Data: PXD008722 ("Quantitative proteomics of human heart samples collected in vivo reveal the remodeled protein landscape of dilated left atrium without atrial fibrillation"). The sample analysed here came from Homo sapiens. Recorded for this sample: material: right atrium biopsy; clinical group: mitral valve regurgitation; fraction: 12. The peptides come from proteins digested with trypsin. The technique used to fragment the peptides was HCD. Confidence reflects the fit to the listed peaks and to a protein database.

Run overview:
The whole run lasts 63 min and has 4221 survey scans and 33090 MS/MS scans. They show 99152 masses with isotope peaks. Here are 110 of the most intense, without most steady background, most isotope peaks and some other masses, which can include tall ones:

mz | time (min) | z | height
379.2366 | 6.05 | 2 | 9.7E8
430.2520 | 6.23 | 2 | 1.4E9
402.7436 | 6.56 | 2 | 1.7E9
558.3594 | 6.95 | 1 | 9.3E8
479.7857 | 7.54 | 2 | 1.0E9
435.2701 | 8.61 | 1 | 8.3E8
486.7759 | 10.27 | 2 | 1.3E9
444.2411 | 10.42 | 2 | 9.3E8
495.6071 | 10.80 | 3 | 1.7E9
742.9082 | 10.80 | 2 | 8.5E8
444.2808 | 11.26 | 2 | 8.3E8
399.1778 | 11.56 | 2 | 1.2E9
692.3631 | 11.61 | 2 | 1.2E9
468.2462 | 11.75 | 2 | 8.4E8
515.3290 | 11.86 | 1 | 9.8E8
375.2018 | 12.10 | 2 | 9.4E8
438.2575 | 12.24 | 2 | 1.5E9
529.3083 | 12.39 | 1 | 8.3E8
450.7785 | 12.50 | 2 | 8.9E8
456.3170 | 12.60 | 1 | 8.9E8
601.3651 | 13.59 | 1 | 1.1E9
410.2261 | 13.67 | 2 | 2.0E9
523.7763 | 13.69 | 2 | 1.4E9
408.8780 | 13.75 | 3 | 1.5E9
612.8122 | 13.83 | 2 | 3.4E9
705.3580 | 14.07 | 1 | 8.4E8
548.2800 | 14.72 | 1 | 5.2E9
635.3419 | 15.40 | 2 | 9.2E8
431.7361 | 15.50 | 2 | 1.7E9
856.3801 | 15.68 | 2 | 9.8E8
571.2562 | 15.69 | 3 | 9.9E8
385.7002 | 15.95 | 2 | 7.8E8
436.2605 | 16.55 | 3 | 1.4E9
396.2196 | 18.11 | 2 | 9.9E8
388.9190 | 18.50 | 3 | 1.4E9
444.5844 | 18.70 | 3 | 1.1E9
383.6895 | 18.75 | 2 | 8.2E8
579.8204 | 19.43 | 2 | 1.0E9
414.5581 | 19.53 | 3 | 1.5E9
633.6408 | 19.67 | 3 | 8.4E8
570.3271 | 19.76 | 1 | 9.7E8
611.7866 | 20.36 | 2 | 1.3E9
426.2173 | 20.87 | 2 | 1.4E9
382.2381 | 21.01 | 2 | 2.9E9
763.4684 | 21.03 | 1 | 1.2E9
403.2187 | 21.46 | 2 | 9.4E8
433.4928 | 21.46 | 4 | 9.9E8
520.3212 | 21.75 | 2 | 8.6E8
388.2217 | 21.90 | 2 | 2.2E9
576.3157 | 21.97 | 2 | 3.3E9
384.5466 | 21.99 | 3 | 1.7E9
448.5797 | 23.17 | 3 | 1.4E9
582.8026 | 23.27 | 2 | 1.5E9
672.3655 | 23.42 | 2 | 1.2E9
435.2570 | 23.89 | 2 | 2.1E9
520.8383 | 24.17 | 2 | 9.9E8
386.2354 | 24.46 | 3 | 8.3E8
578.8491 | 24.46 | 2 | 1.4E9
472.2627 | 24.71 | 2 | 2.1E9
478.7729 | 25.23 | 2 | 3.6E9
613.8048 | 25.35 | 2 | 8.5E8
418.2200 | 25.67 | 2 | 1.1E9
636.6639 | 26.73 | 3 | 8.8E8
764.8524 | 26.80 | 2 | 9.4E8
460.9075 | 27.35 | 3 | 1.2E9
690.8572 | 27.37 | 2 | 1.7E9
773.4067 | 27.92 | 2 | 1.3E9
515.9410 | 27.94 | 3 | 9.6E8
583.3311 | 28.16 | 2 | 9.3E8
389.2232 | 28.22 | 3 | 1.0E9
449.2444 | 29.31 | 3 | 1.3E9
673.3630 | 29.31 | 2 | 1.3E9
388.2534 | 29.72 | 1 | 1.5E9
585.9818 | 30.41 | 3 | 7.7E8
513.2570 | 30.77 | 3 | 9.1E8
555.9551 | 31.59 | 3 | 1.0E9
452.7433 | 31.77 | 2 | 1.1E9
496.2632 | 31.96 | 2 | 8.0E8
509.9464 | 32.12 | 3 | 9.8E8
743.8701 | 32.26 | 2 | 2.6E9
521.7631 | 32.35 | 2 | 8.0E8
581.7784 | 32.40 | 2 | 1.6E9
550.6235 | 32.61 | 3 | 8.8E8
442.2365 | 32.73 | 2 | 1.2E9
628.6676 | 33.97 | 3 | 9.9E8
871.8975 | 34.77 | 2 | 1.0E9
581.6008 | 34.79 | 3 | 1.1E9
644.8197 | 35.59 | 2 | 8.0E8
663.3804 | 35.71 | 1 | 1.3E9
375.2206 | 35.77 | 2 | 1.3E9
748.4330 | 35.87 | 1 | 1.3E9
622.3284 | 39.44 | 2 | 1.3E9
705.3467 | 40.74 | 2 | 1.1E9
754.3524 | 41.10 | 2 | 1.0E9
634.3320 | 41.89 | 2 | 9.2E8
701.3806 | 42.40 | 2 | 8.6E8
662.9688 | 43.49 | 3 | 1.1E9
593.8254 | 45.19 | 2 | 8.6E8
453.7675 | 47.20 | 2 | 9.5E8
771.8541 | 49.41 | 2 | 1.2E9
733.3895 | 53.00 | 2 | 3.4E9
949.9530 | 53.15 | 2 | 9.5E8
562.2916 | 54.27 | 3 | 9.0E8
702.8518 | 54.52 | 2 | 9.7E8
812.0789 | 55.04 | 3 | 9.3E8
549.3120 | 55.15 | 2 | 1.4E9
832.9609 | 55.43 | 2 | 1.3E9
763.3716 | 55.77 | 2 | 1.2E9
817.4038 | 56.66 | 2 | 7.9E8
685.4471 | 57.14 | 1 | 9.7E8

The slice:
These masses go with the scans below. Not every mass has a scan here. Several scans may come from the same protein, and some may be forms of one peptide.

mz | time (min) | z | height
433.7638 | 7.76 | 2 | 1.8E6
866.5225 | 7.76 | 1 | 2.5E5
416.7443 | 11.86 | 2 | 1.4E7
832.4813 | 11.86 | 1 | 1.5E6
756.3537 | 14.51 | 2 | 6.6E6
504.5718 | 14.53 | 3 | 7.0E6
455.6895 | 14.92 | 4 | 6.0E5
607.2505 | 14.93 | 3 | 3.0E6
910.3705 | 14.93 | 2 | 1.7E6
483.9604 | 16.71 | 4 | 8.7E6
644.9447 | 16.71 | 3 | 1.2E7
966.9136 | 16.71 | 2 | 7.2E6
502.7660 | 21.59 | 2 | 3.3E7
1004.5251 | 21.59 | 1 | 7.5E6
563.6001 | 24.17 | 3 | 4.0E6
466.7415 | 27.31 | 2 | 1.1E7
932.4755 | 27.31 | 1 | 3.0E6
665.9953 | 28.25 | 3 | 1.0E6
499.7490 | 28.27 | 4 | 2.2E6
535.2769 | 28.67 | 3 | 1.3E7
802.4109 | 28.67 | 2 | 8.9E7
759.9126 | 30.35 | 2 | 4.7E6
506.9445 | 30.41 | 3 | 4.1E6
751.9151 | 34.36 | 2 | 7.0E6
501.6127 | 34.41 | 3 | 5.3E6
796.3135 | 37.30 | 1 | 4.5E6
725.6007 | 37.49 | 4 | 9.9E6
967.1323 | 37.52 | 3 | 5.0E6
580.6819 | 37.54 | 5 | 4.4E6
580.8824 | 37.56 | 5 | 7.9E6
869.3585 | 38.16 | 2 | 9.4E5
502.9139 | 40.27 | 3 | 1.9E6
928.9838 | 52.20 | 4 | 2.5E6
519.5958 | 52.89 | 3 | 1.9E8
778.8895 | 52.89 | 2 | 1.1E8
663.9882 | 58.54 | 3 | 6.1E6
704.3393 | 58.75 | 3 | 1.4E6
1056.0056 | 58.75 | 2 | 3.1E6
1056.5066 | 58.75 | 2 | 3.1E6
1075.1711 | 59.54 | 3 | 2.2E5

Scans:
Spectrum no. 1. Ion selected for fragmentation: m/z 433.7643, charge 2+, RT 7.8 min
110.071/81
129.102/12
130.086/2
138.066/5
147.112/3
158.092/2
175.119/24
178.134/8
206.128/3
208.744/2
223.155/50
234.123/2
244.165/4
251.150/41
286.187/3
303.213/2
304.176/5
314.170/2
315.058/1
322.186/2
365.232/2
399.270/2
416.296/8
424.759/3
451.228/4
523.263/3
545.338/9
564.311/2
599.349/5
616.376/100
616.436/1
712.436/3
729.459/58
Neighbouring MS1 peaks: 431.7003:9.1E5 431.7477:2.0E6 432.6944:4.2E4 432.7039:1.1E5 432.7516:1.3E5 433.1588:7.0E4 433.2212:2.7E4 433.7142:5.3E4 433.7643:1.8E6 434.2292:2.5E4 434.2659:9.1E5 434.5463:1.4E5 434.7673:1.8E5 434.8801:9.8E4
Peptide matches:
1. HLAEIKR, 99%
Assignments:
  110.071 Imm-H
  158.092 y1-17
  175.119 y1
  223.155 a2
  251.150 b2
  286.187 y2-17
  303.213 y2
  304.176 b3-18
  314.170 LAE internal
  322.186 b3
  365.232 y6^2
  399.270 y3-17
  416.296 y3
  424.759 precursor-18^2
  451.228 b4
  545.338 y4
  564.311 b5
  599.349 y5-17
  616.376 y5
  712.436 y6-17
  729.459 y6

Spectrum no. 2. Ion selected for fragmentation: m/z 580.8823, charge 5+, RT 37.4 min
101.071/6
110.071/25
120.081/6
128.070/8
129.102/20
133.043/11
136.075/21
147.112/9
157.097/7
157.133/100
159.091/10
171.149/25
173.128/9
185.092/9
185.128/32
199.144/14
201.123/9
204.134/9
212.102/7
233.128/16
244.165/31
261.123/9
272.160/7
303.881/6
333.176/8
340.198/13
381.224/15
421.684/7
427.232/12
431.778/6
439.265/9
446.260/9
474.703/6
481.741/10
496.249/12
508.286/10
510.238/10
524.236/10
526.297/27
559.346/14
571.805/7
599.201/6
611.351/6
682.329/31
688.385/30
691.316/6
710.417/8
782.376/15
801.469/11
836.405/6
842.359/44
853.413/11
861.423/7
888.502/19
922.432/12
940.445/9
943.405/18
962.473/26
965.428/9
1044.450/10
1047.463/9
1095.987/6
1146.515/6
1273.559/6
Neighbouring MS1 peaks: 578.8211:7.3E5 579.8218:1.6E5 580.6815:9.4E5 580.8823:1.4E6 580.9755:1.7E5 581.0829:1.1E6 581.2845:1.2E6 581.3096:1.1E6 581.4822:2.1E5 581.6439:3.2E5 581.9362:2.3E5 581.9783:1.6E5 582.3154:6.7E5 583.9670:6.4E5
Peptide matches:
1. AISPNKVPYYINHETQTTC(+57.02)WDHPK as its M+1 isotope, 98%
Assignments:
  101.071 Imm-Q
  110.071 Imm-H
  129.102 y1-18
  133.043 Imm-C(cam)
  136.075 Imm-Y
  147.112 y1
  157.097 SP-28 internal
  157.133 a2
  159.091 Imm-W
  173.128 IS-28 internal
  185.092 SP internal
  185.128 b2
  201.123 IS internal
  212.102 PN internal
  233.128 PY-28 internal
  244.165 y2
  261.123 PY internal
  272.160 b3
  340.198 PNK internal
  381.224 y3
  421.684 y6^2
  427.232 SPNK internal
  439.265 PNKV internal
  496.249 y4
  599.201 C(+57.02)WDH internal
  611.351 b6
  682.329 y5
  710.417 b7
  842.359 y6
  943.405 y7
  965.428 y15^2
  1044.450 y8
  1273.559 y10

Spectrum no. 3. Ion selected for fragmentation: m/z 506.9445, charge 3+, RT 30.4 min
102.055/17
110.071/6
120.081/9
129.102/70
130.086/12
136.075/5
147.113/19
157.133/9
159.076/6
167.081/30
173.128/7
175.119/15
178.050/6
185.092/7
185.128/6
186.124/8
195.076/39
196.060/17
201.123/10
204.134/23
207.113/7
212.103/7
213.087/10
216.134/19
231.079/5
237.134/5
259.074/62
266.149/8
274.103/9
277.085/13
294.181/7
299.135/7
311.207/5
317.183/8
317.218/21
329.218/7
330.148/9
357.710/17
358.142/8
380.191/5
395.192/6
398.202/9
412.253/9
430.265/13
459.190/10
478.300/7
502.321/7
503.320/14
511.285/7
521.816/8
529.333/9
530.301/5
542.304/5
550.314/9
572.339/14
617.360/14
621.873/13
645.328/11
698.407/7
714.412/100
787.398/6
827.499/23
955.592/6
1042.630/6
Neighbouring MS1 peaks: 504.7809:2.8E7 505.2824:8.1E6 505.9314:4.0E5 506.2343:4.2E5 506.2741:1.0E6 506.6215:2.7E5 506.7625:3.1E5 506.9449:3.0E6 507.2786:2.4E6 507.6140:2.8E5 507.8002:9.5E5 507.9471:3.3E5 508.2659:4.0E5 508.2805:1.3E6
Peptide matches:
1. EM(+15.99)VTSKLPNSVLGK, 99%
Assignments:
  102.055 a1
  129.102 y1-18
  130.086 y1-17
  147.113 y1
  173.128 VT-28 internal
  186.124 y2-18
  201.123 VT internal
  204.134 y2
  212.103 PN internal
  213.087 b2-64
  216.134 SK internal
  259.074 b2-18
  277.085 b2
  299.135 PNS internal
  311.207 SKL-18 internal
  317.183 TSK internal
  317.218 y3
  329.218 SKL internal
  357.710 y7^2
  358.142 b3-18
  398.202 PNSV internal
  430.265 TSKL internal
  459.190 b4-18
  478.300 y9^2
  503.320 y5
  511.285 PNSVL internal
  521.816 y10^2
  572.339 y11^2
  617.360 y6
  621.873 y12^2
  714.412 y7
  787.398 b7-18
  827.499 y8
  955.592 y9
  1042.630 y10

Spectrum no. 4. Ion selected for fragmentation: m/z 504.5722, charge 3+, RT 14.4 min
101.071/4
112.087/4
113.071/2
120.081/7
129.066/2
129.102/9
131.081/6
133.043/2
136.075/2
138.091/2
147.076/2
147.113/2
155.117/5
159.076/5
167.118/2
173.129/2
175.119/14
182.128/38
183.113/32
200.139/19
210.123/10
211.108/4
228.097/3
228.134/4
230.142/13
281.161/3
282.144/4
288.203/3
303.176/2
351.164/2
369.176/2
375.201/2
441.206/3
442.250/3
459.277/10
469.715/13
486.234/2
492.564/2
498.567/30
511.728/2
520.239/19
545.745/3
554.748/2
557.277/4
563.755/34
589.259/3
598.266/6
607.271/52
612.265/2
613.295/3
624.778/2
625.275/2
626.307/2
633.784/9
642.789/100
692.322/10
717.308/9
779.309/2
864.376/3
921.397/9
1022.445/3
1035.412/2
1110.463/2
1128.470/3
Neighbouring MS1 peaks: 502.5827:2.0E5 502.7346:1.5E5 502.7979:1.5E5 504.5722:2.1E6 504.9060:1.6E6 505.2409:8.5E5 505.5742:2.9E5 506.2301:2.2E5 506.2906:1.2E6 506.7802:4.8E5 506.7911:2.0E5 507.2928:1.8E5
Peptide matches:
1. QVASSTGFC(+57.02)DQRR, 99%
Assignments:
  101.071 a1
  112.087 Imm-R-17
  120.081 Imm-F
  131.081 AS-28 internal
  133.043 Imm-C(cam)
  159.076 AS internal
  175.119 y1
  200.139 a2
  210.123 b2-18
  211.108 b2-17
  228.134 b2
  230.142 y3^2
  281.161 b3-18
  282.144 b3-17
  369.176 b4-17
  441.206 y6^2
  442.250 y3-17
  459.277 y3
  469.715 y7^2
  498.567 precursor-18^3
  511.728 y8-17^2
  520.239 y8^2
  554.748 y9-18^2
  557.277 y4-17
  563.755 y9^2
  598.266 y10-18^2
  607.271 y10^2
  613.295 b7-18
  633.784 y11-18^2
  642.789 y11^2
  692.322 y12^2
  717.308 y5-17
  864.376 y6-17
  921.397 y7-17
  1022.445 y8-17
  1035.412 b10-18

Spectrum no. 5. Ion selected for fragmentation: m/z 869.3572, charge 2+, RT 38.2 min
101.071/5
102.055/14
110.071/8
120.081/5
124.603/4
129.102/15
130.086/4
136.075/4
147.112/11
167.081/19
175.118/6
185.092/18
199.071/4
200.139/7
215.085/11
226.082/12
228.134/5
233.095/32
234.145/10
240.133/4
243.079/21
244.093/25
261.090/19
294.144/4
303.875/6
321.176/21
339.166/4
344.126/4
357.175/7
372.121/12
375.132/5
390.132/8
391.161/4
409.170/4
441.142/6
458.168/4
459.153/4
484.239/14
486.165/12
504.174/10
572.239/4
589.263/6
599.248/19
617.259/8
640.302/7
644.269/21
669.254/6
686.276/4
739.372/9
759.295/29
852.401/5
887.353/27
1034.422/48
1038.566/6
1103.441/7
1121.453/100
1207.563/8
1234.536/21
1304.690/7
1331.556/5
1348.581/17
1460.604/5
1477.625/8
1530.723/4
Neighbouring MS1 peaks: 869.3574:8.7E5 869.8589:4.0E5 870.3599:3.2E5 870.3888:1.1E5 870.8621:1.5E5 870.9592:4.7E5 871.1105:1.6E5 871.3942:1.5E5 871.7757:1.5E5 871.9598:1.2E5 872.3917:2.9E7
Peptide matches:
1. EMQ(+0.98)NLSFQDC(+57.02)YSSK, 99%
Assignments:
  101.071 Imm-Q
  102.055 a1
  120.081 Imm-F
  129.102 y1-18
  130.086 y1-17
  136.075 Imm-Y
  147.112 y1
  200.139 NL-28 internal
  228.134 NL internal
  233.095 a2
  234.145 y2
  243.079 b2-18
  244.093 Q(+0.98)N internal
  261.090 b2
  321.176 y3
  357.175 Q(+0.98)NL internal
  372.121 b3-18
  375.132 MQ(+0.98)N internal
  390.132 b3
  391.161 FQD internal
  484.239 y4
  486.165 b4-18
  504.174 b4
  589.263 a5
  599.248 b5-18
  617.259 b5
  644.269 y5
  686.276 b6-18
  759.295 y6
  887.353 y7
  1034.422 y8
  1103.441 y9-18
  1121.453 y9
  1234.536 y10
  1331.556 y11-17
  1348.581 y11
  1460.604 y12-17
  1477.625 y12

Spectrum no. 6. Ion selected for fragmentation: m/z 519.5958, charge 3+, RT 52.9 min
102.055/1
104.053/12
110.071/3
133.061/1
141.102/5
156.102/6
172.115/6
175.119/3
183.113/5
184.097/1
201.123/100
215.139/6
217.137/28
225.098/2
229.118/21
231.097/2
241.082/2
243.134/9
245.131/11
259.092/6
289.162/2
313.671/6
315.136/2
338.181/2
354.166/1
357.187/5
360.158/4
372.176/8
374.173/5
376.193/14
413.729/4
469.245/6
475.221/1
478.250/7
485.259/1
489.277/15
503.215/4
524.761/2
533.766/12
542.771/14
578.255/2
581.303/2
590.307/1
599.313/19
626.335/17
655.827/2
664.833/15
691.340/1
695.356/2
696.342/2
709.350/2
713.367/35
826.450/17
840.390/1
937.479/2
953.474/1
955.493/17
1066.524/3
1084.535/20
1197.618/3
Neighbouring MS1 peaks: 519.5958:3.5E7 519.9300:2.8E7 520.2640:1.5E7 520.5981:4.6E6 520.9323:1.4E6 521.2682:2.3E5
Peptide matches:
1. DIMLEELSHLSNR, 99%
Assignments:
  102.055 Imm-E
  104.053 Imm-M
  110.071 Imm-H
  175.119 y1
  201.123 a2
  215.139 LE-28 internal
  217.137 IM-28 internal
  225.098 SH internal
  229.118 b2
  231.097 EE-28 internal
  241.082 EE-18 internal
  243.134 LE internal
  245.131 IM internal
  259.092 EE internal
  289.162 y2
  313.671 y5^2
  338.181 LSH internal
  354.166 LEE-18 internal
  357.187 y6^2
  360.158 b3
  372.176 LEE internal
  374.173 MLE internal
  376.193 y3
  413.729 y7^2
  469.245 y8-18^2
  478.250 y8^2
  485.259 LEEL internal
  489.277 y4
  503.215 MLEE internal
  533.766 y9-18^2
  542.771 y9^2
  590.307 y10-18^2
  599.313 y10^2
  626.335 y5
  655.827 y11-18^2
  664.833 y11^2
  695.356 y6-18
  696.342 y6-17
  713.367 y6
  826.450 y7
  937.479 y8-18
  955.493 y8
  1066.524 y9-18
  1084.535 y9
  1197.618 y10

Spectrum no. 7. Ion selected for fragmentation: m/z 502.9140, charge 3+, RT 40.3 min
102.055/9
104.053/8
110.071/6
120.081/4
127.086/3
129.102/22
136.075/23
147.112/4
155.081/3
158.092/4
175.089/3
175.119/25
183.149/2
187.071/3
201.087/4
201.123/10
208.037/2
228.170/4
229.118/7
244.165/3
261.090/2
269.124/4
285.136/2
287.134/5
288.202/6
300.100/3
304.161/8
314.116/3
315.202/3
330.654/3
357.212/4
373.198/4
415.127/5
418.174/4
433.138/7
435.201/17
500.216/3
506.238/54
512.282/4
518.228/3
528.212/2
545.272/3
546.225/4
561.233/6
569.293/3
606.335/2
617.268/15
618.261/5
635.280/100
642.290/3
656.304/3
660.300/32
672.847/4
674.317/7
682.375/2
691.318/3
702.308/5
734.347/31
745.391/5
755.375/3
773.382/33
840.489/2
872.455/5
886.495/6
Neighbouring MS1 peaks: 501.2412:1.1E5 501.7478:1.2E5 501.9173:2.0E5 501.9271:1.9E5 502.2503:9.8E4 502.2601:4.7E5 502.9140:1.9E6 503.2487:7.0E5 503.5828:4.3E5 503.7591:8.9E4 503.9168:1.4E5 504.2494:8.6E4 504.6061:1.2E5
Peptide matches:
1. VKEGMN(+0.98)IVEAMER, 95%
Assignments:
  102.055 Imm-E
  104.053 Imm-M
  158.092 y1-17
  175.119 y1
  187.071 EG internal
  201.087 EA internal
  201.123 N(+0.98)I-28 internal
  228.170 b2
  229.118 N(+0.98)I internal
  261.090 ME internal
  287.134 y2-17
  304.161 y2
  330.654 b6^2
  357.212 b3
  418.174 y3-17
  433.138 EGMN(+0.98) internal
  435.201 y3
  506.238 y4
  545.272 b5
  617.268 y5-18
  635.280 y5
  642.290 b6-18
  660.300 b6
  734.347 y6
  745.391 a7
  755.375 b7-18
  773.382 b7
  872.455 b8

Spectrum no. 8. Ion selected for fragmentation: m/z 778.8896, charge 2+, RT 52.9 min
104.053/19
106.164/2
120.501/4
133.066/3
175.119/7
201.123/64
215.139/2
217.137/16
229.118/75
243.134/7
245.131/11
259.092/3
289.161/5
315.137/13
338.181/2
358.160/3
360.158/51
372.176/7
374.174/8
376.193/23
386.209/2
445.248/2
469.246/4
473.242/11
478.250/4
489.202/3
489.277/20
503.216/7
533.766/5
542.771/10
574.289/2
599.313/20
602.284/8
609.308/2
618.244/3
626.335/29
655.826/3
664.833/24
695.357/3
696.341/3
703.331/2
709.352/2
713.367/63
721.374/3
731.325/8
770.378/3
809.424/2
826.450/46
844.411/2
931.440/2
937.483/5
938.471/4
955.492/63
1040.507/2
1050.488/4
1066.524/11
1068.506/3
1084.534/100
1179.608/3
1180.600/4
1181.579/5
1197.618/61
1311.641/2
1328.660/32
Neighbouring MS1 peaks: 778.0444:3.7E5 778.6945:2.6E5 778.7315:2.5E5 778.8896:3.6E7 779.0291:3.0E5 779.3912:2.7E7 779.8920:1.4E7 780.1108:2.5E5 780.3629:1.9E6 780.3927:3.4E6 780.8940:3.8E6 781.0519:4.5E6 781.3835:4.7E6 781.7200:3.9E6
Same neutral mass as scan 6, in a different charge state and at about the same time. The peaks in common include that scan's y7, y8, y8^2, y9, y9^2, y10, y10^2 and y11^2.
Peptide matches:
1. DIMLEELSHLSNR, 99%
Assignments:
  104.053 Imm-M
  175.119 y1
  201.123 a2
  215.139 LE-28 internal
  217.137 IM-28 internal
  229.118 b2
  243.134 LE internal
  245.131 IM internal
  259.092 EE internal
  289.161 y2
  338.181 LSH internal
  360.158 b3
  372.176 LEE internal
  374.174 MLE internal
  376.193 y3
  445.248 a4
  469.246 y8-18^2
  473.242 b4
  478.250 y8^2
  489.277 y4
  503.216 MLEE internal
  533.766 y9-18^2
  542.771 y9^2
  574.289 a5
  599.313 y10^2
  602.284 b5
  609.308 y5-17
  626.335 y5
  655.826 y11-18^2
  664.833 y11^2
  695.357 y6-18
  696.341 y6-17
  703.331 a6
  713.367 y6
  721.374 y12^2
  731.325 b6
  770.378 precursor-17^2
  809.424 y7-17
  826.450 y7
  844.411 b7
  931.440 b8
  937.483 y8-18
  938.471 y8-17
  955.492 y8
  1040.507 a9
  1050.488 b9-18
  1066.524 y9-18
  1068.506 b9
  1084.534 y9
  1179.608 y10-18
  1180.600 y10-17
  1181.579 b10
  1197.618 y10
  1311.641 y11-17
  1328.660 y11

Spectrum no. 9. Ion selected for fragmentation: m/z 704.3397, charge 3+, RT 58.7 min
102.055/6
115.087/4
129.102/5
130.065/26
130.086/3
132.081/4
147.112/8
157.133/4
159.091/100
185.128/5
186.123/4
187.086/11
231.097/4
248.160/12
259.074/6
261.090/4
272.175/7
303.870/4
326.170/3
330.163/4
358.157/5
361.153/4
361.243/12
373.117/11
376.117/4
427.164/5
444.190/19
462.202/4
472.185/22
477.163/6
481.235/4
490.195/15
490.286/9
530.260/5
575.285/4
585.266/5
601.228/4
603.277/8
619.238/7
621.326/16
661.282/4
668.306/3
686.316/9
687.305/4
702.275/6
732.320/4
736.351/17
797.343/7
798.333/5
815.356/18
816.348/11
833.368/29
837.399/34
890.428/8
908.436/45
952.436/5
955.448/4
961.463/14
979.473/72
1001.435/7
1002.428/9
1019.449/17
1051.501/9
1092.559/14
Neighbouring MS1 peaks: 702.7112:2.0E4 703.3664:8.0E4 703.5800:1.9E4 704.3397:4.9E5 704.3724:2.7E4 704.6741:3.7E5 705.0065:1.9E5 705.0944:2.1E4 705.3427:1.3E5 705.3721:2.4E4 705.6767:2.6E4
Peptide matches:
1. EM(+15.99)NVLTEWLAATDMELTK, 99%
Assignments:
  102.055 a1
  129.102 y1-18
  130.086 y1-17
  147.112 y1
  157.133 LA-28 internal
  159.091 Imm-W
  185.128 LA internal
  231.097 TE internal
  248.160 y2
  259.074 b2-18
  261.090 ME internal
  361.153 M(+15.99)NV internal
  361.243 y3
  373.117 b3-18
  376.117 DME internal
  462.202 a4
  472.185 b4-18
  477.163 TDME internal
  481.235 y9-18^2
  490.195 b4
  490.286 y4
  530.260 LTEW internal
  575.285 a5
  585.266 b5-18
  603.277 b5
  621.326 y5
  686.316 b6-18
  687.305 b6-17
  736.351 y6
  815.356 b7-18
  816.348 b7-17
  833.368 b7
  837.399 y7
  890.428 y8-18
  908.436 y8
  955.448 b8-64
  961.463 y9-18
  979.473 y9
  1001.435 b8-18
  1002.428 b8-17
  1019.449 b8
  1092.559 y10

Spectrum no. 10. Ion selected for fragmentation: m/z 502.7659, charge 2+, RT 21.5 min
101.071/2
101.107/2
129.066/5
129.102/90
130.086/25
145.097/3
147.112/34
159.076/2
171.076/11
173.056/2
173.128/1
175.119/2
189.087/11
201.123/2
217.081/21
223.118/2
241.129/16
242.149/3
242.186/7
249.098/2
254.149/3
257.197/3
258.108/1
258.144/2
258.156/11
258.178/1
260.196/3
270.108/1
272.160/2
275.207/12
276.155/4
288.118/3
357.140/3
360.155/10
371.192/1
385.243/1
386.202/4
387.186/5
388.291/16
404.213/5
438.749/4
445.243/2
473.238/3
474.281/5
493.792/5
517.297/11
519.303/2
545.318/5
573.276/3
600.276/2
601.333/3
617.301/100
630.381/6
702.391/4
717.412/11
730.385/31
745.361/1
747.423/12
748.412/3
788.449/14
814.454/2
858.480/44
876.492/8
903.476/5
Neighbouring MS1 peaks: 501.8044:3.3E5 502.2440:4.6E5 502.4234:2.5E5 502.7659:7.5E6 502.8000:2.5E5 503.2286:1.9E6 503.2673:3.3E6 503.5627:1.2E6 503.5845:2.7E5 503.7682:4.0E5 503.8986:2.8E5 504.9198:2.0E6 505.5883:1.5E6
Peptide matches:
1. TDASILQEK, 99%
Assignments:
  101.071 Imm-Q
  101.107 Imm-K
  129.102 y1-18
  130.086 y1-17
  147.112 y1
  189.087 a2
  217.081 b2
  254.149 ASI-18 internal
  258.144 y2-18
  270.108 b3-18
  272.160 ASI internal
  276.155 y2
  288.118 b3
  357.140 b4-18
  371.192 LQE internal
  385.243 ASIL internal
  386.202 y3-18
  387.186 y3-17
  404.213 y3
  517.297 y4
  630.381 y5
  717.412 y6
  788.449 y7
  903.476 y8

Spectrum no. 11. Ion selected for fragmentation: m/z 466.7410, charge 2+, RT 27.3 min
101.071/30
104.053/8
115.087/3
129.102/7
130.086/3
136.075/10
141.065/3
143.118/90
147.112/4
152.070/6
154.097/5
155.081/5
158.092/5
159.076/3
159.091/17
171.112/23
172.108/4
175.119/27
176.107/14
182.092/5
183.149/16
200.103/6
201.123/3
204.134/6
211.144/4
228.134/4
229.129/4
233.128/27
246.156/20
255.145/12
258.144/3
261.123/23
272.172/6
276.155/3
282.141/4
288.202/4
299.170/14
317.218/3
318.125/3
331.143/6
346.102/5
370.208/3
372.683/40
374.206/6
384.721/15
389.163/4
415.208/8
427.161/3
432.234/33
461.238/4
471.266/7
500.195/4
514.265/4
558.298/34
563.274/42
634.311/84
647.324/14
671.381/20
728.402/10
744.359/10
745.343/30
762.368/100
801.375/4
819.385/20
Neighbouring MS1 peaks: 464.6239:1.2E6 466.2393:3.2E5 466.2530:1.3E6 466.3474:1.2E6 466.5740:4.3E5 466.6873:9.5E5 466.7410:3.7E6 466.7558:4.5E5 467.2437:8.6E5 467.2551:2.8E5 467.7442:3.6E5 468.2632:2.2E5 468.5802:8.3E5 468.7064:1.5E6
Peptide matches:
1. AVQAMWAR, 99%
Assignments:
  101.071 Imm-Q
  104.053 Imm-M
  143.118 a2
  158.092 y1-17
  159.091 Imm-W
  171.112 b2
  172.108 QA-28 internal
  175.119 y1
  200.103 QA internal
  228.134 VQ internal
  229.129 y2-17
  246.156 y2
  282.141 y4^2
  299.170 b3
  318.125 MW internal
  331.143 QAM internal
  370.208 b4
  389.163 AMW internal
  415.208 y3-17
  432.234 y3
  563.274 y4
  634.311 y5
  745.343 y6-17
  762.368 y6

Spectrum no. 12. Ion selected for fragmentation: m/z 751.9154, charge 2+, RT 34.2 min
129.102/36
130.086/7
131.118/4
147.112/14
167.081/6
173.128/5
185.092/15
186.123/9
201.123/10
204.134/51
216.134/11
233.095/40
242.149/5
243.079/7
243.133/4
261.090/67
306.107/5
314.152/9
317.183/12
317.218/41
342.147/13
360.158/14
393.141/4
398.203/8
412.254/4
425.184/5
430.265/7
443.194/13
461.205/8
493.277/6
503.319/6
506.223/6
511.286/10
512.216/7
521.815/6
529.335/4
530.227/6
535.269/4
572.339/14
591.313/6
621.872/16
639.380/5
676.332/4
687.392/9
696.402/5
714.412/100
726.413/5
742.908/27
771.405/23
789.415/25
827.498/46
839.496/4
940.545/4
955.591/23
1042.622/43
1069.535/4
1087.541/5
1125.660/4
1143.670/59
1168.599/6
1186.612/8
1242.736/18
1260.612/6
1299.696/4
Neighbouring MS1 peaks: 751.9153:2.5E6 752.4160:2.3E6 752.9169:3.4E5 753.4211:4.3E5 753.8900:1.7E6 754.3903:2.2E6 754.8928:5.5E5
Compared with scan 3, this peptide measures about 16.00 Da lighter. Shared peaks include that scan's y5, y7, y8, y9, y10, y10^2, y11^2 and y12^2. Moved by the same mass: scan 3's b2 to 261.090.
Peptide matches:
1. EMVTSKLPNSVLGK, 99%
Assignments:
  129.102 y1-18
  130.086 y1-17
  147.112 y1
  173.128 VT-28 internal
  186.123 y2-18
  201.123 VT internal
  204.134 y2
  216.134 SK internal
  233.095 a2
  243.079 b2-18
  261.090 b2
  317.183 TSK internal
  317.218 y3
  342.147 b3-18
  360.158 b3
  398.203 PNSV internal
  430.265 TSKL internal
  443.194 b4-18
  461.205 b4
  503.319 y5
  511.286 PNSVL internal
  521.815 y10^2
  530.227 b5-18
  535.269 b10-18^2
  572.339 y11^2
  621.872 y12^2
  676.332 b6
  687.392 y13^2
  696.402 y7-18
  714.412 y7
  742.908 precursor-18^2
  771.405 b7-18
  789.415 b7
  827.498 y8
  955.591 y9
  1042.622 y10
  1069.535 b10-18
  1087.541 b10
  1125.660 y11-18
  1143.670 y11
  1168.599 b11-18
  1186.612 b11
  1242.736 y12
  1299.696 b12

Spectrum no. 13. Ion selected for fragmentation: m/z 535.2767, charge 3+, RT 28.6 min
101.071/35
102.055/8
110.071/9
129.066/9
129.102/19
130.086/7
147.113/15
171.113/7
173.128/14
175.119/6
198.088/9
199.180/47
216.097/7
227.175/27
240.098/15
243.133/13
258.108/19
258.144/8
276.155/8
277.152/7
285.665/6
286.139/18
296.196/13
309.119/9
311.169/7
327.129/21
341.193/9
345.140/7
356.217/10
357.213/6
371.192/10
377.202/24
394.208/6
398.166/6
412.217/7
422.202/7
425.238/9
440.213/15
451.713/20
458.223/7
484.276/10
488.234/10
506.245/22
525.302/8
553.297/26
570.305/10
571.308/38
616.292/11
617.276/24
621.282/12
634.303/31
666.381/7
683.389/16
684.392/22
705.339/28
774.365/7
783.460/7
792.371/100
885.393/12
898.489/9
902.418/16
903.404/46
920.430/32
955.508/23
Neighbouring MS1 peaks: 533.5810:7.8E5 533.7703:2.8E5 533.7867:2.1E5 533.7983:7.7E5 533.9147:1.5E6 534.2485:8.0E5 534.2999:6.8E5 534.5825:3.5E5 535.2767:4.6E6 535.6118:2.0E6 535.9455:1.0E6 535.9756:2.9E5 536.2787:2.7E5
Peptide matches:
1. LLEQSIQSAQETEK, 99%
Assignments:
  101.071 Imm-Q
  102.055 Imm-E
  129.102 y1-18
  130.086 y1-17
  147.113 y1
  198.088 QS-18 internal
  199.180 a2
  216.097 QS internal
  227.175 b2
  240.098 EQ-18 internal
  243.133 LE internal
  258.108 EQ internal
  258.144 y2-18
  276.155 y2
  327.129 EQS-18 internal
  345.140 EQS internal
  356.217 b3
  371.192 LEQ internal
  377.202 y3
  451.713 y8-18^2
  458.223 LEQS internal
  484.276 b4
  488.234 y4-18
  506.245 y4
  553.297 b5-18
  571.308 b5
  616.292 y5-18
  617.276 y5-17
  634.303 y5
  666.381 b6-18
  684.392 b6
  705.339 y6
  774.365 y7-18
  792.371 y7
  902.418 y8-18
  903.404 y8-17
  920.430 y8

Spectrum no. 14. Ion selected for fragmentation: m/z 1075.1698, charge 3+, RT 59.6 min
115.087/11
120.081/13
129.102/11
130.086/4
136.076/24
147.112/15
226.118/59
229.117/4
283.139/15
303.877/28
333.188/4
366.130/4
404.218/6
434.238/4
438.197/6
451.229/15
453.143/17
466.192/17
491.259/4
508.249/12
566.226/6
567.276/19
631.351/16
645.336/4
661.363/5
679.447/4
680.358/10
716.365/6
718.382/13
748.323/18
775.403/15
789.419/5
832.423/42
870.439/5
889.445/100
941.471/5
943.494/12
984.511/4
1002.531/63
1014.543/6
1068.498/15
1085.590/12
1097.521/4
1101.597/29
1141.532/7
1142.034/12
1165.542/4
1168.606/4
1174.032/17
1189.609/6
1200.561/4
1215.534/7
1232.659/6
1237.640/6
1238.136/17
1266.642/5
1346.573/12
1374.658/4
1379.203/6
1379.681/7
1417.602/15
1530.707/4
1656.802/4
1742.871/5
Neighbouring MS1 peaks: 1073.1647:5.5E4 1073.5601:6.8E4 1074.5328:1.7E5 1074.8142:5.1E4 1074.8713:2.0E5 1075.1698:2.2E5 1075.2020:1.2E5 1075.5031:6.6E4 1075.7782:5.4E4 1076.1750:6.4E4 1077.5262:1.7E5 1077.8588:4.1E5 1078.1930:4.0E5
Peptide matches:
1. KPVIAAVN(+0.98)GYAFGGGC(+57.02)ELAMM(+15.99)C(+57.02)DIIYAGEK as its M+1 isotope, 90%
Assignments:
  120.081 Imm-F
  129.102 y1-18
  130.086 y1-17
  136.076 Imm-Y
  147.112 y1
  404.218 y4
  567.276 y5
  645.336 b13^2
  679.447 b7
  680.358 y6
  1014.543 b10
  1068.498 y9
  1085.590 b11
  1215.534 y10
  1232.659 b12
  1346.573 y11
  1417.602 y12
  1530.707 y13

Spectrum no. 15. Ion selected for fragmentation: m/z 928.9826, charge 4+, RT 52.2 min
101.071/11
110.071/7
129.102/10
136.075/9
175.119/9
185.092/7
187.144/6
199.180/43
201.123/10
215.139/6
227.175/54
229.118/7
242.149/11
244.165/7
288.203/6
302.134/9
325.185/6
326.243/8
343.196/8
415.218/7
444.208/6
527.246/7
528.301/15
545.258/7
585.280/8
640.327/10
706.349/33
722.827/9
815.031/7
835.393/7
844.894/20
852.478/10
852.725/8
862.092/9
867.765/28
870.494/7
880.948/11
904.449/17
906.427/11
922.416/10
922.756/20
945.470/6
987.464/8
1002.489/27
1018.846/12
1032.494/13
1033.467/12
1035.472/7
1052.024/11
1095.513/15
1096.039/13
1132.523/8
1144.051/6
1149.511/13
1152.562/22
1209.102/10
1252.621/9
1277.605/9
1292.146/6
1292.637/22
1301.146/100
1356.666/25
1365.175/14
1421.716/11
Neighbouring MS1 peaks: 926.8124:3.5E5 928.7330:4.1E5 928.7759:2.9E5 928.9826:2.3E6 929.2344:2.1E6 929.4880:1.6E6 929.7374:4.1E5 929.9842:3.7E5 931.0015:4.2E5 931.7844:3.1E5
Peptide matches:
1. LLVSDIQTIQPSLNSVNEGGQKIKNEAEPEFASR as its M+1 isotope, 98%
Assignments:
  101.071 Imm-Q
  175.119 y1
  185.092 PS internal
  187.144 TI-28 internal
  199.180 a2
  201.123 SL internal
  215.139 TI internal
  227.175 b2
  229.118 DI internal
  242.149 IQ internal
  302.134 VSD internal
  325.185 IQT-18 internal
  326.243 b3
  343.196 IQT internal
  415.218 LVSD internal
  444.208 SDIQ internal
  528.301 b5
  706.349 y6
  835.393 y7
  852.478 b8-18
  867.765 y24^3
  870.494 b8
  880.948 y16^2
  906.427 y8
  945.470 y17^2
  1002.489 y18^2
  1035.472 y9
  1052.024 y19^2
  1144.051 y21-17^2
  1149.511 y10
  1152.562 y21^2
  1209.102 y22^2
  1252.621 y23^2
  1277.605 y11
  1292.146 y24-18^2
  1292.637 y24-17^2
  1301.146 y24^2
  1356.666 y25-17^2
  1365.175 y25^2
  1421.716 y26^2

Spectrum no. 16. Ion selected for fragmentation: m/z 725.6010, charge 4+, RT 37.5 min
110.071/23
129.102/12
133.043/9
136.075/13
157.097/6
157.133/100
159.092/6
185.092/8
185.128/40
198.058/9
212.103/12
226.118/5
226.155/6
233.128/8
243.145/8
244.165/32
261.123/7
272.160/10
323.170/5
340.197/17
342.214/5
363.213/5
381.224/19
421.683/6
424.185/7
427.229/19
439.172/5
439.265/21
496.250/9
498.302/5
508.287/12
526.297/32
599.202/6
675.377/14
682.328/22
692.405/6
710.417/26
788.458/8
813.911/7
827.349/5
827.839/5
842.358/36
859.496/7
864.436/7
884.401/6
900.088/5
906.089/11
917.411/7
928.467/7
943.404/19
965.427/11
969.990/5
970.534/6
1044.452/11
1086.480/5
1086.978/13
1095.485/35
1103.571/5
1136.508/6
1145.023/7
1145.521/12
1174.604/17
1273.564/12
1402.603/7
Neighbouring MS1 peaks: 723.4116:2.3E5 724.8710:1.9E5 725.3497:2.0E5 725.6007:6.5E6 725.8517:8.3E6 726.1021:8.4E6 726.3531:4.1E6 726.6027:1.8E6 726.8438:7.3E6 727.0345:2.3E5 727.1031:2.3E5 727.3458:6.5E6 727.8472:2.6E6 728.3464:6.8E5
Peptide matches:
1. AISPNKVPYYINHETQTTC(+57.02)WDHPK, 99%
Assignments:
  110.071 Imm-H
  129.102 y1-18
  133.043 Imm-C(cam)
  136.075 Imm-Y
  157.097 SP-28 internal
  157.133 a2
  159.092 Imm-W
  185.092 SP internal
  185.128 b2
  212.103 PN internal
  226.155 y2-18
  233.128 PY-28 internal
  243.145 NK internal
  244.165 y2
  261.123 PY internal
  272.160 b3
  340.197 PNK internal
  342.214 NKV internal
  363.213 y3-18
  381.224 y3
  421.683 y6^2
  424.185 PYY internal
  427.229 SPNK internal
  439.172 WDH internal
  439.265 PNKV internal
  496.250 y4
  599.202 C(+57.02)WDH internal
  682.328 y5
  692.405 b7-18
  710.417 b7
  813.911 b14^2
  827.349 y13^2
  842.358 y6
  864.436 b15^2
  928.467 b16^2
  943.404 y7
  965.427 y15^2
  969.990 b17-18^2
  970.534 b9
  1044.452 y8
  1086.480 y17-18^2
  1086.978 y17-17^2
  1095.485 y17^2
  1136.508 y18-17^2
  1145.023 y18^2
  1145.521 y18^2 isotope
  1273.564 y10
  1402.603 y11

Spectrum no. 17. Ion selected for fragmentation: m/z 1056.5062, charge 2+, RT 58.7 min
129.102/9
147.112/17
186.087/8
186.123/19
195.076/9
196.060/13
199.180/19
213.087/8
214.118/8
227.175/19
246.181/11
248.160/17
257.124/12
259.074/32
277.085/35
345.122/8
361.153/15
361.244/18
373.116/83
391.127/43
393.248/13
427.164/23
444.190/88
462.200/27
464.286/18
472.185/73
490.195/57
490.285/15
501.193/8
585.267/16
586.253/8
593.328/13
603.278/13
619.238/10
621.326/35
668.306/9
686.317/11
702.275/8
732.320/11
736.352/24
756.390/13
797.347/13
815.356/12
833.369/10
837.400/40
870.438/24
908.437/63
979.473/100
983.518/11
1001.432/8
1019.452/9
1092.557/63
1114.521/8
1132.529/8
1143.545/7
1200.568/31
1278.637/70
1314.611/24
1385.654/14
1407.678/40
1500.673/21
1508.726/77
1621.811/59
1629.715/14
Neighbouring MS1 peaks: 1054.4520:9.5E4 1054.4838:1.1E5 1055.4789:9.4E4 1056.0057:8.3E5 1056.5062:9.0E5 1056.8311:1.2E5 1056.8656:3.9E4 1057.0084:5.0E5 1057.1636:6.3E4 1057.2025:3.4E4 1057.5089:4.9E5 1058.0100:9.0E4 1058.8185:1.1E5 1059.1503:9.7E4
Peptide matches:
1. EM(+15.99)NVLTEWLAATDMELTK as its M+1 isotope, 99%
Assignments:
  129.102 y1-18
  147.112 y1
  186.123 NV-28 internal
  213.087 b2-64
  214.118 NV internal
  248.160 y2
  259.074 b2-18
  277.085 b2
  361.153 M(+15.99)NV internal
  361.244 y3
  373.116 b3-18
  391.127 b3
  462.200 a4
  472.185 b4-18
  490.195 b4
  490.285 y4
  585.267 b5-18
  586.253 b5-17
  603.278 b5
  621.326 y5
  686.317 b6-18
  736.352 y6
  815.356 b7-18
  833.369 b7
  837.400 y7
  908.437 y8
  979.473 y9
  1001.432 b8-18
  1019.452 b8
  1092.557 y10
  1114.521 b9-18
  1132.529 b9
  1278.637 y11
  1407.678 y12
  1508.726 y13
  1621.811 y14

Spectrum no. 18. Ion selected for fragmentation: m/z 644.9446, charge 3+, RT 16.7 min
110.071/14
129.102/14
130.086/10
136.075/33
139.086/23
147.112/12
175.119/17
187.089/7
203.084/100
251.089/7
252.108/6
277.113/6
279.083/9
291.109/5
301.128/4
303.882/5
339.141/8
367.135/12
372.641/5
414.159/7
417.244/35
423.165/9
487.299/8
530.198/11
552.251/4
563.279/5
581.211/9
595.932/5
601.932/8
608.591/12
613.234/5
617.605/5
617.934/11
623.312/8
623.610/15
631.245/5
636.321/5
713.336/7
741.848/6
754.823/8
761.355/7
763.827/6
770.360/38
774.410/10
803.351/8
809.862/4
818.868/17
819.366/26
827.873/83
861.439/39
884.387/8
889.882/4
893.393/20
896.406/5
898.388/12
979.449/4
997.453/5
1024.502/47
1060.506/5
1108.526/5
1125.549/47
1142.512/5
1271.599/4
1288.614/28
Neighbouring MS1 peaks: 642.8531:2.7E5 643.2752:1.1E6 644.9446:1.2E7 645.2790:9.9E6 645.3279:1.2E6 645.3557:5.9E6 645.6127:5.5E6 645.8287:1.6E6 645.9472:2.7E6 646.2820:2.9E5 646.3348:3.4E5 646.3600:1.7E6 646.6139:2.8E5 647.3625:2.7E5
Peptide matches:
1. M(+15.99)MN(+0.98)GGHYTYSENRVEK, 90%
2. MM(+15.99)N(+0.98)GGHYTYSENRVEK, 5%
The doubt is over which residue is modified.
Assignments under the best match:
  110.071 Imm-H
  129.102 y1-18
  130.086 y1-17
  136.075 Imm-Y
  147.112 y1
  251.089 a2
  252.108 GGH internal
  279.083 b2
  301.128 HY internal
  367.135 N(+0.98)GGH internal
  552.251 y14^3
  563.279 y9^2
  581.211 b6-64
  595.932 y15^3
  623.610 precursor-64^3
  713.336 y11^2
  741.848 y12^2
  761.355 y13-18^2
  770.360 y13^2
  774.410 y6
  818.868 y14-18^2
  819.366 y14-17^2
  827.873 y14^2
  861.439 y7
  884.387 y15-18^2
  893.393 y15^2
  1024.502 y8
  1108.526 y9-17
  1125.549 y9
  1288.614 y10

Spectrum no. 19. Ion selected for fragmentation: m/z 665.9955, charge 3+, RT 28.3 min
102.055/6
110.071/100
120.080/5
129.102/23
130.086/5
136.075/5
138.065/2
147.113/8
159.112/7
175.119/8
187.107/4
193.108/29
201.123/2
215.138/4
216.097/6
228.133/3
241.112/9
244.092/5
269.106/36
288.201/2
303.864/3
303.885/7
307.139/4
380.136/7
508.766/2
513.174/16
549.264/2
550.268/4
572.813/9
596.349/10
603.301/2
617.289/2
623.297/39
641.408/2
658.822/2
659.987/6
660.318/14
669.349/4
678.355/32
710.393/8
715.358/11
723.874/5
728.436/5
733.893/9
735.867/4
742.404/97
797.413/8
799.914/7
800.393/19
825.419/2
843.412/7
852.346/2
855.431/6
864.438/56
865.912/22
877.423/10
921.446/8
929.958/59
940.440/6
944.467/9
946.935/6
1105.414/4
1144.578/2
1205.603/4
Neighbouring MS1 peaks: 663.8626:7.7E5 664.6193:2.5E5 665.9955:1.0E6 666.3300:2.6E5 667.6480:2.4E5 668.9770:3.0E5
Peptide matches:
1. HMEDPLEMERSPQLRK, 99%
Assignments:
  102.055 Imm-E
  110.071 Imm-H
  129.102 y1-18
  130.086 y1-17
  147.113 y1
  241.112 a2
  269.106 b2
  380.136 b3-18
  513.174 b4
  572.813 y9^2
  641.408 y5
  659.987 precursor-18^3
  660.318 precursor-17^3
  728.436 y6
  733.893 y12-17^2
  742.404 y12^2
  799.914 y13^2
  852.346 b7
  855.431 y14-18^2
  864.438 y14^2
  921.446 y15-17^2
  929.958 y15^2

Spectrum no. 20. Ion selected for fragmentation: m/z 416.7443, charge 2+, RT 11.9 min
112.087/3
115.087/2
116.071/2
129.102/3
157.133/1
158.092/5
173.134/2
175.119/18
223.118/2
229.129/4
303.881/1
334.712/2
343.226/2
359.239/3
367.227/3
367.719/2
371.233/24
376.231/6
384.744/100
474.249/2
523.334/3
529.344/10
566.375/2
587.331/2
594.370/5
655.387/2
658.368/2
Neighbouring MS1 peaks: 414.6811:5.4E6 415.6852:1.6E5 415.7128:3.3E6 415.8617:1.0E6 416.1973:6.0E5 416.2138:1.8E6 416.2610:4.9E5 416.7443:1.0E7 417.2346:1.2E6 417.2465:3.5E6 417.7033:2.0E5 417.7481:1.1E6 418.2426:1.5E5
Peptide matches:
1. M(+15.99)RGLLAR, 90%
Assignments:
  112.087 Imm-R-17
  158.092 y1-17
  175.119 y1
  229.129 y2-17
  334.712 y6-17^2
  343.226 y6^2
  359.239 y3
  384.744 precursor-64^2
  474.249 b4
  523.334 b5-64
  529.344 y5
  587.331 b5
  594.370 b6-64
  658.368 b6

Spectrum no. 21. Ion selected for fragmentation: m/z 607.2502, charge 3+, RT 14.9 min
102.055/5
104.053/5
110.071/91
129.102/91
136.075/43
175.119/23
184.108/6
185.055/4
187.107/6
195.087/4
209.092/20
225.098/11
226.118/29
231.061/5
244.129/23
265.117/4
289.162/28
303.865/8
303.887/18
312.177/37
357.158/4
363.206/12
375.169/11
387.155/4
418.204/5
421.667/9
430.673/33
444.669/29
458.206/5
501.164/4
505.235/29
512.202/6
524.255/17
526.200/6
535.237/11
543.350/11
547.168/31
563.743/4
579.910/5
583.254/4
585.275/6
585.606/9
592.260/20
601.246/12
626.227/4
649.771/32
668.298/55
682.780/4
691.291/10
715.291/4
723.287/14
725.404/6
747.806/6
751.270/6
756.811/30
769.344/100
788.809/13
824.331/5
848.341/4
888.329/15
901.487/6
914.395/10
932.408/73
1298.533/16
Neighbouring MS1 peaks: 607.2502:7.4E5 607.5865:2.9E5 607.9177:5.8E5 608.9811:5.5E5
Peptide matches:
1. DKMM(+15.99)N(+0.98)GGHYTYSENR, 98%
Assignments:
  102.055 Imm-E
  104.053 Imm-M
  110.071 Imm-H
  136.075 Imm-Y
  175.119 y1
  195.087 GH internal
  226.118 b2-18
  244.129 b2
  265.117 YT internal
  289.162 y2
  357.158 b3-18
  375.169 b3
  418.204 y3
  444.669 b8^2
  458.206 b4-64
  505.235 y4
  526.200 b9^2
  535.237 y8^2
  563.743 y9^2
  583.254 y10-18^2
  592.260 y10^2
  601.246 precursor-18^3
  649.771 y11^2
  668.298 y5
  691.291 y12-64^2
  723.287 y12^2
  751.270 b7
  756.811 y13-64^2
  769.344 y6
  788.809 y13^2
  824.331 b8-64
  888.329 b8
  914.395 y7-18
  932.408 y7
  1298.533 y11

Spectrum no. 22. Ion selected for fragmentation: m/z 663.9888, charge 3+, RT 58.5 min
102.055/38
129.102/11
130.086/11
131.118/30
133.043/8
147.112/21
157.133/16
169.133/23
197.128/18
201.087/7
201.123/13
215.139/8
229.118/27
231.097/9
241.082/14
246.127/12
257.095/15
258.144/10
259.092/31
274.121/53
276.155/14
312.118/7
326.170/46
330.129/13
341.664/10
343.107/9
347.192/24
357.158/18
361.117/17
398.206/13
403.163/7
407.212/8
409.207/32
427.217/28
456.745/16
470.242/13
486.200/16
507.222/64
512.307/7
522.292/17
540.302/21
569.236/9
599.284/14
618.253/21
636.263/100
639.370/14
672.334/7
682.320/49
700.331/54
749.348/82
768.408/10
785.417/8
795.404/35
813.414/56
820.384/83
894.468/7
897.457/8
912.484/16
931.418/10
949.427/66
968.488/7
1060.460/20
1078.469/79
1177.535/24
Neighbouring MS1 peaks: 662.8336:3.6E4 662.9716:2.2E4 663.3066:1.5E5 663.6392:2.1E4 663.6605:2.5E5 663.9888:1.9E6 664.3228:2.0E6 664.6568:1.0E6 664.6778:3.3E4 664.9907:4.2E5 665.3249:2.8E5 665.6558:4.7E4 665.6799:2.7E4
Peptide matches:
1. IC(+57.02)PVETLVEEAIQ(+0.98)C(+57.02)AEK, 99%
Assignments:
  102.055 Imm-E
  129.102 y1-18
  130.086 y1-17
  133.043 Imm-C(cam)
  147.112 y1
  169.133 PV-28 internal
  197.128 PV internal
  201.087 EA internal
  201.123 VE-28 internal
  215.139 TL internal
  229.118 VE internal
  231.097 ET internal
  241.082 EE-18 internal
  246.127 a2
  258.144 y2-18
  259.092 EE internal
  274.121 b2
  276.155 y2
  312.118 EEA-18 internal
  326.170 PVE internal
  330.129 EEA internal
  347.192 y3
  357.158 C(+57.02)PV internal
  361.117 Q(+0.98)C(+57.02)A internal
  403.163 IQ(+0.98)C(+57.02) internal
  427.217 PVET internal
  470.242 b4
  486.200 C(+57.02)PVE internal
  507.222 y4
  540.302 PVETL internal
  599.284 b5
  618.253 y5-18
  636.263 y5
  639.370 PVETLV internal
  672.334 a6
  682.320 b6-18
  700.331 b6
  749.348 y6
  785.417 a7
  795.404 b7-18
  813.414 b7
  820.384 y7
  894.468 b8-18
  912.484 b8
  931.418 y8-18
  949.427 y8
  1060.460 y9-18
  1078.469 y9
  1177.535 y10

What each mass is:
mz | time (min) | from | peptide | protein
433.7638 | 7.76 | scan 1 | HLAEIKR | TPD52
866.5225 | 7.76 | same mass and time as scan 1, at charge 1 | HLAEIKR | TPD52
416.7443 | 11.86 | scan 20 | M(+15.99)RGLLAR | COX6C
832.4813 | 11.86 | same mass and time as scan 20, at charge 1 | M(+15.99)RGLLAR | COX6C
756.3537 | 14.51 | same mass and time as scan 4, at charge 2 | QVASSTGFC(+57.02)DQRR | DMD
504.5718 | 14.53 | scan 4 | QVASSTGFC(+57.02)DQRR | DMD
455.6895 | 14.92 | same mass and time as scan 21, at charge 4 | DKMM(+15.99)N(+0.98)GGHYTYSENR | PARK7
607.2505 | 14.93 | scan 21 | DKMM(+15.99)N(+0.98)GGHYTYSENR | PARK7
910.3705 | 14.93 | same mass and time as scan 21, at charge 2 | DKMM(+15.99)N(+0.98)GGHYTYSENR | PARK7
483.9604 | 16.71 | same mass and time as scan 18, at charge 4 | M(+15.99)MN(+0.98)GGHYTYSENRVEK (site uncertain) | PARK7
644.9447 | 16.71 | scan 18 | M(+15.99)MN(+0.98)GGHYTYSENRVEK (site uncertain) | PARK7
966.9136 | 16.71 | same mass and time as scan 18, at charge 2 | M(+15.99)MN(+0.98)GGHYTYSENRVEK (site uncertain) | PARK7
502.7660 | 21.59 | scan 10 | TDASILQEK | DMD
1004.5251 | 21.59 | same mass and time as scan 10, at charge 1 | TDASILQEK | DMD
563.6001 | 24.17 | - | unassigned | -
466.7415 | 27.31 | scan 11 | AVQAMWAR | CYGB
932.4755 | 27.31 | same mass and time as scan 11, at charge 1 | AVQAMWAR | CYGB
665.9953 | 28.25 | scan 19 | HMEDPLEMERSPQLRK | CYGB
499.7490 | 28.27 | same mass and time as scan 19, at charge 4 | HMEDPLEMERSPQLRK | CYGB
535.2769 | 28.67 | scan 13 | LLEQSIQSAQETEK | DMD
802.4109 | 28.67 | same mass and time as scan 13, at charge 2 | LLEQSIQSAQETEK | DMD
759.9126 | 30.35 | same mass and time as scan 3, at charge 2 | EM(+15.99)VTSKLPNSVLGK | EHD4
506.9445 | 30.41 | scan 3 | EM(+15.99)VTSKLPNSVLGK | EHD4
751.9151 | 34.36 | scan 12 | EMVTSKLPNSVLGK | EHD4
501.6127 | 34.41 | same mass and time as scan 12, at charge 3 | EMVTSKLPNSVLGK | EHD4
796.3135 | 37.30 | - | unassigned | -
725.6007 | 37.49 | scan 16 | AISPNKVPYYINHETQTTC(+57.02)WDHPK | DMD
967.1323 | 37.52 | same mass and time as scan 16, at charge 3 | AISPNKVPYYINHETQTTC(+57.02)WDHPK | DMD
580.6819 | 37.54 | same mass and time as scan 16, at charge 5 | AISPNKVPYYINHETQTTC(+57.02)WDHPK | DMD
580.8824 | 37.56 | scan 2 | AISPNKVPYYINHETQTTC(+57.02)WDHPK as its M+1 isotope | DMD
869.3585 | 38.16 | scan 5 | EMQ(+0.98)NLSFQDC(+57.02)YSSK | ECHS1
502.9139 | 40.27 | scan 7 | VKEGMN(+0.98)IVEAMER | PPIA
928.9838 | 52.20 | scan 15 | LLVSDIQTIQPSLNSVNEGGQKIKNEAEPEFASR as its M+1 isotope | DMD
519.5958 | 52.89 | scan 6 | DIMLEELSHLSNR | MYOZ2
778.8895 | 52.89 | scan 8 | DIMLEELSHLSNR | MYOZ2
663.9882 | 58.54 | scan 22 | IC(+57.02)PVETLVEEAIQ(+0.98)C(+57.02)AEK | ECHS1
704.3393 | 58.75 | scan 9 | EM(+15.99)NVLTEWLAATDMELTK | DMD
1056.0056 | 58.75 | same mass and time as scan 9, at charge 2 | EM(+15.99)NVLTEWLAATDMELTK | DMD
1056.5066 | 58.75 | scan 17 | EM(+15.99)NVLTEWLAATDMELTK as its M+1 isotope | DMD
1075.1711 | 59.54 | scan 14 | KPVIAAVN(+0.98)GYAFGGGC(+57.02)ELAMM(+15.99)C(+57.02)DIIYAGEK as its M+1 isotope | ECHS1

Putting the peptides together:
- Scans 2, 4, 9, 10, 13, 15, 16 and 17: 6 peptides of Dystrophin (DMD, P11532). These scans cover residues 1093-1126, 1364-1377, 1579-1596, 2176-2184, 3064-3087 and 3221-3233 of its 3685 residues.
- Scans 5, 14 and 22: 3 peptides of Enoyl-CoA hydratase, mitochondrial (ECHS1, P30084). These scans cover residues 102-115, 128-157 and 212-228 of its 290 residues.
- Scans 11 and 19: 2 peptides of Cytoglobin (CYGB, Q8WWM9). These scans cover residues 26-33 and 65-80 of its 190 residues.
- Scans 18 and 21: 2 peptides of Parkinson disease protein 7 (PARK7, Q99497). These scans cover residues 131-148 of its 189 residues.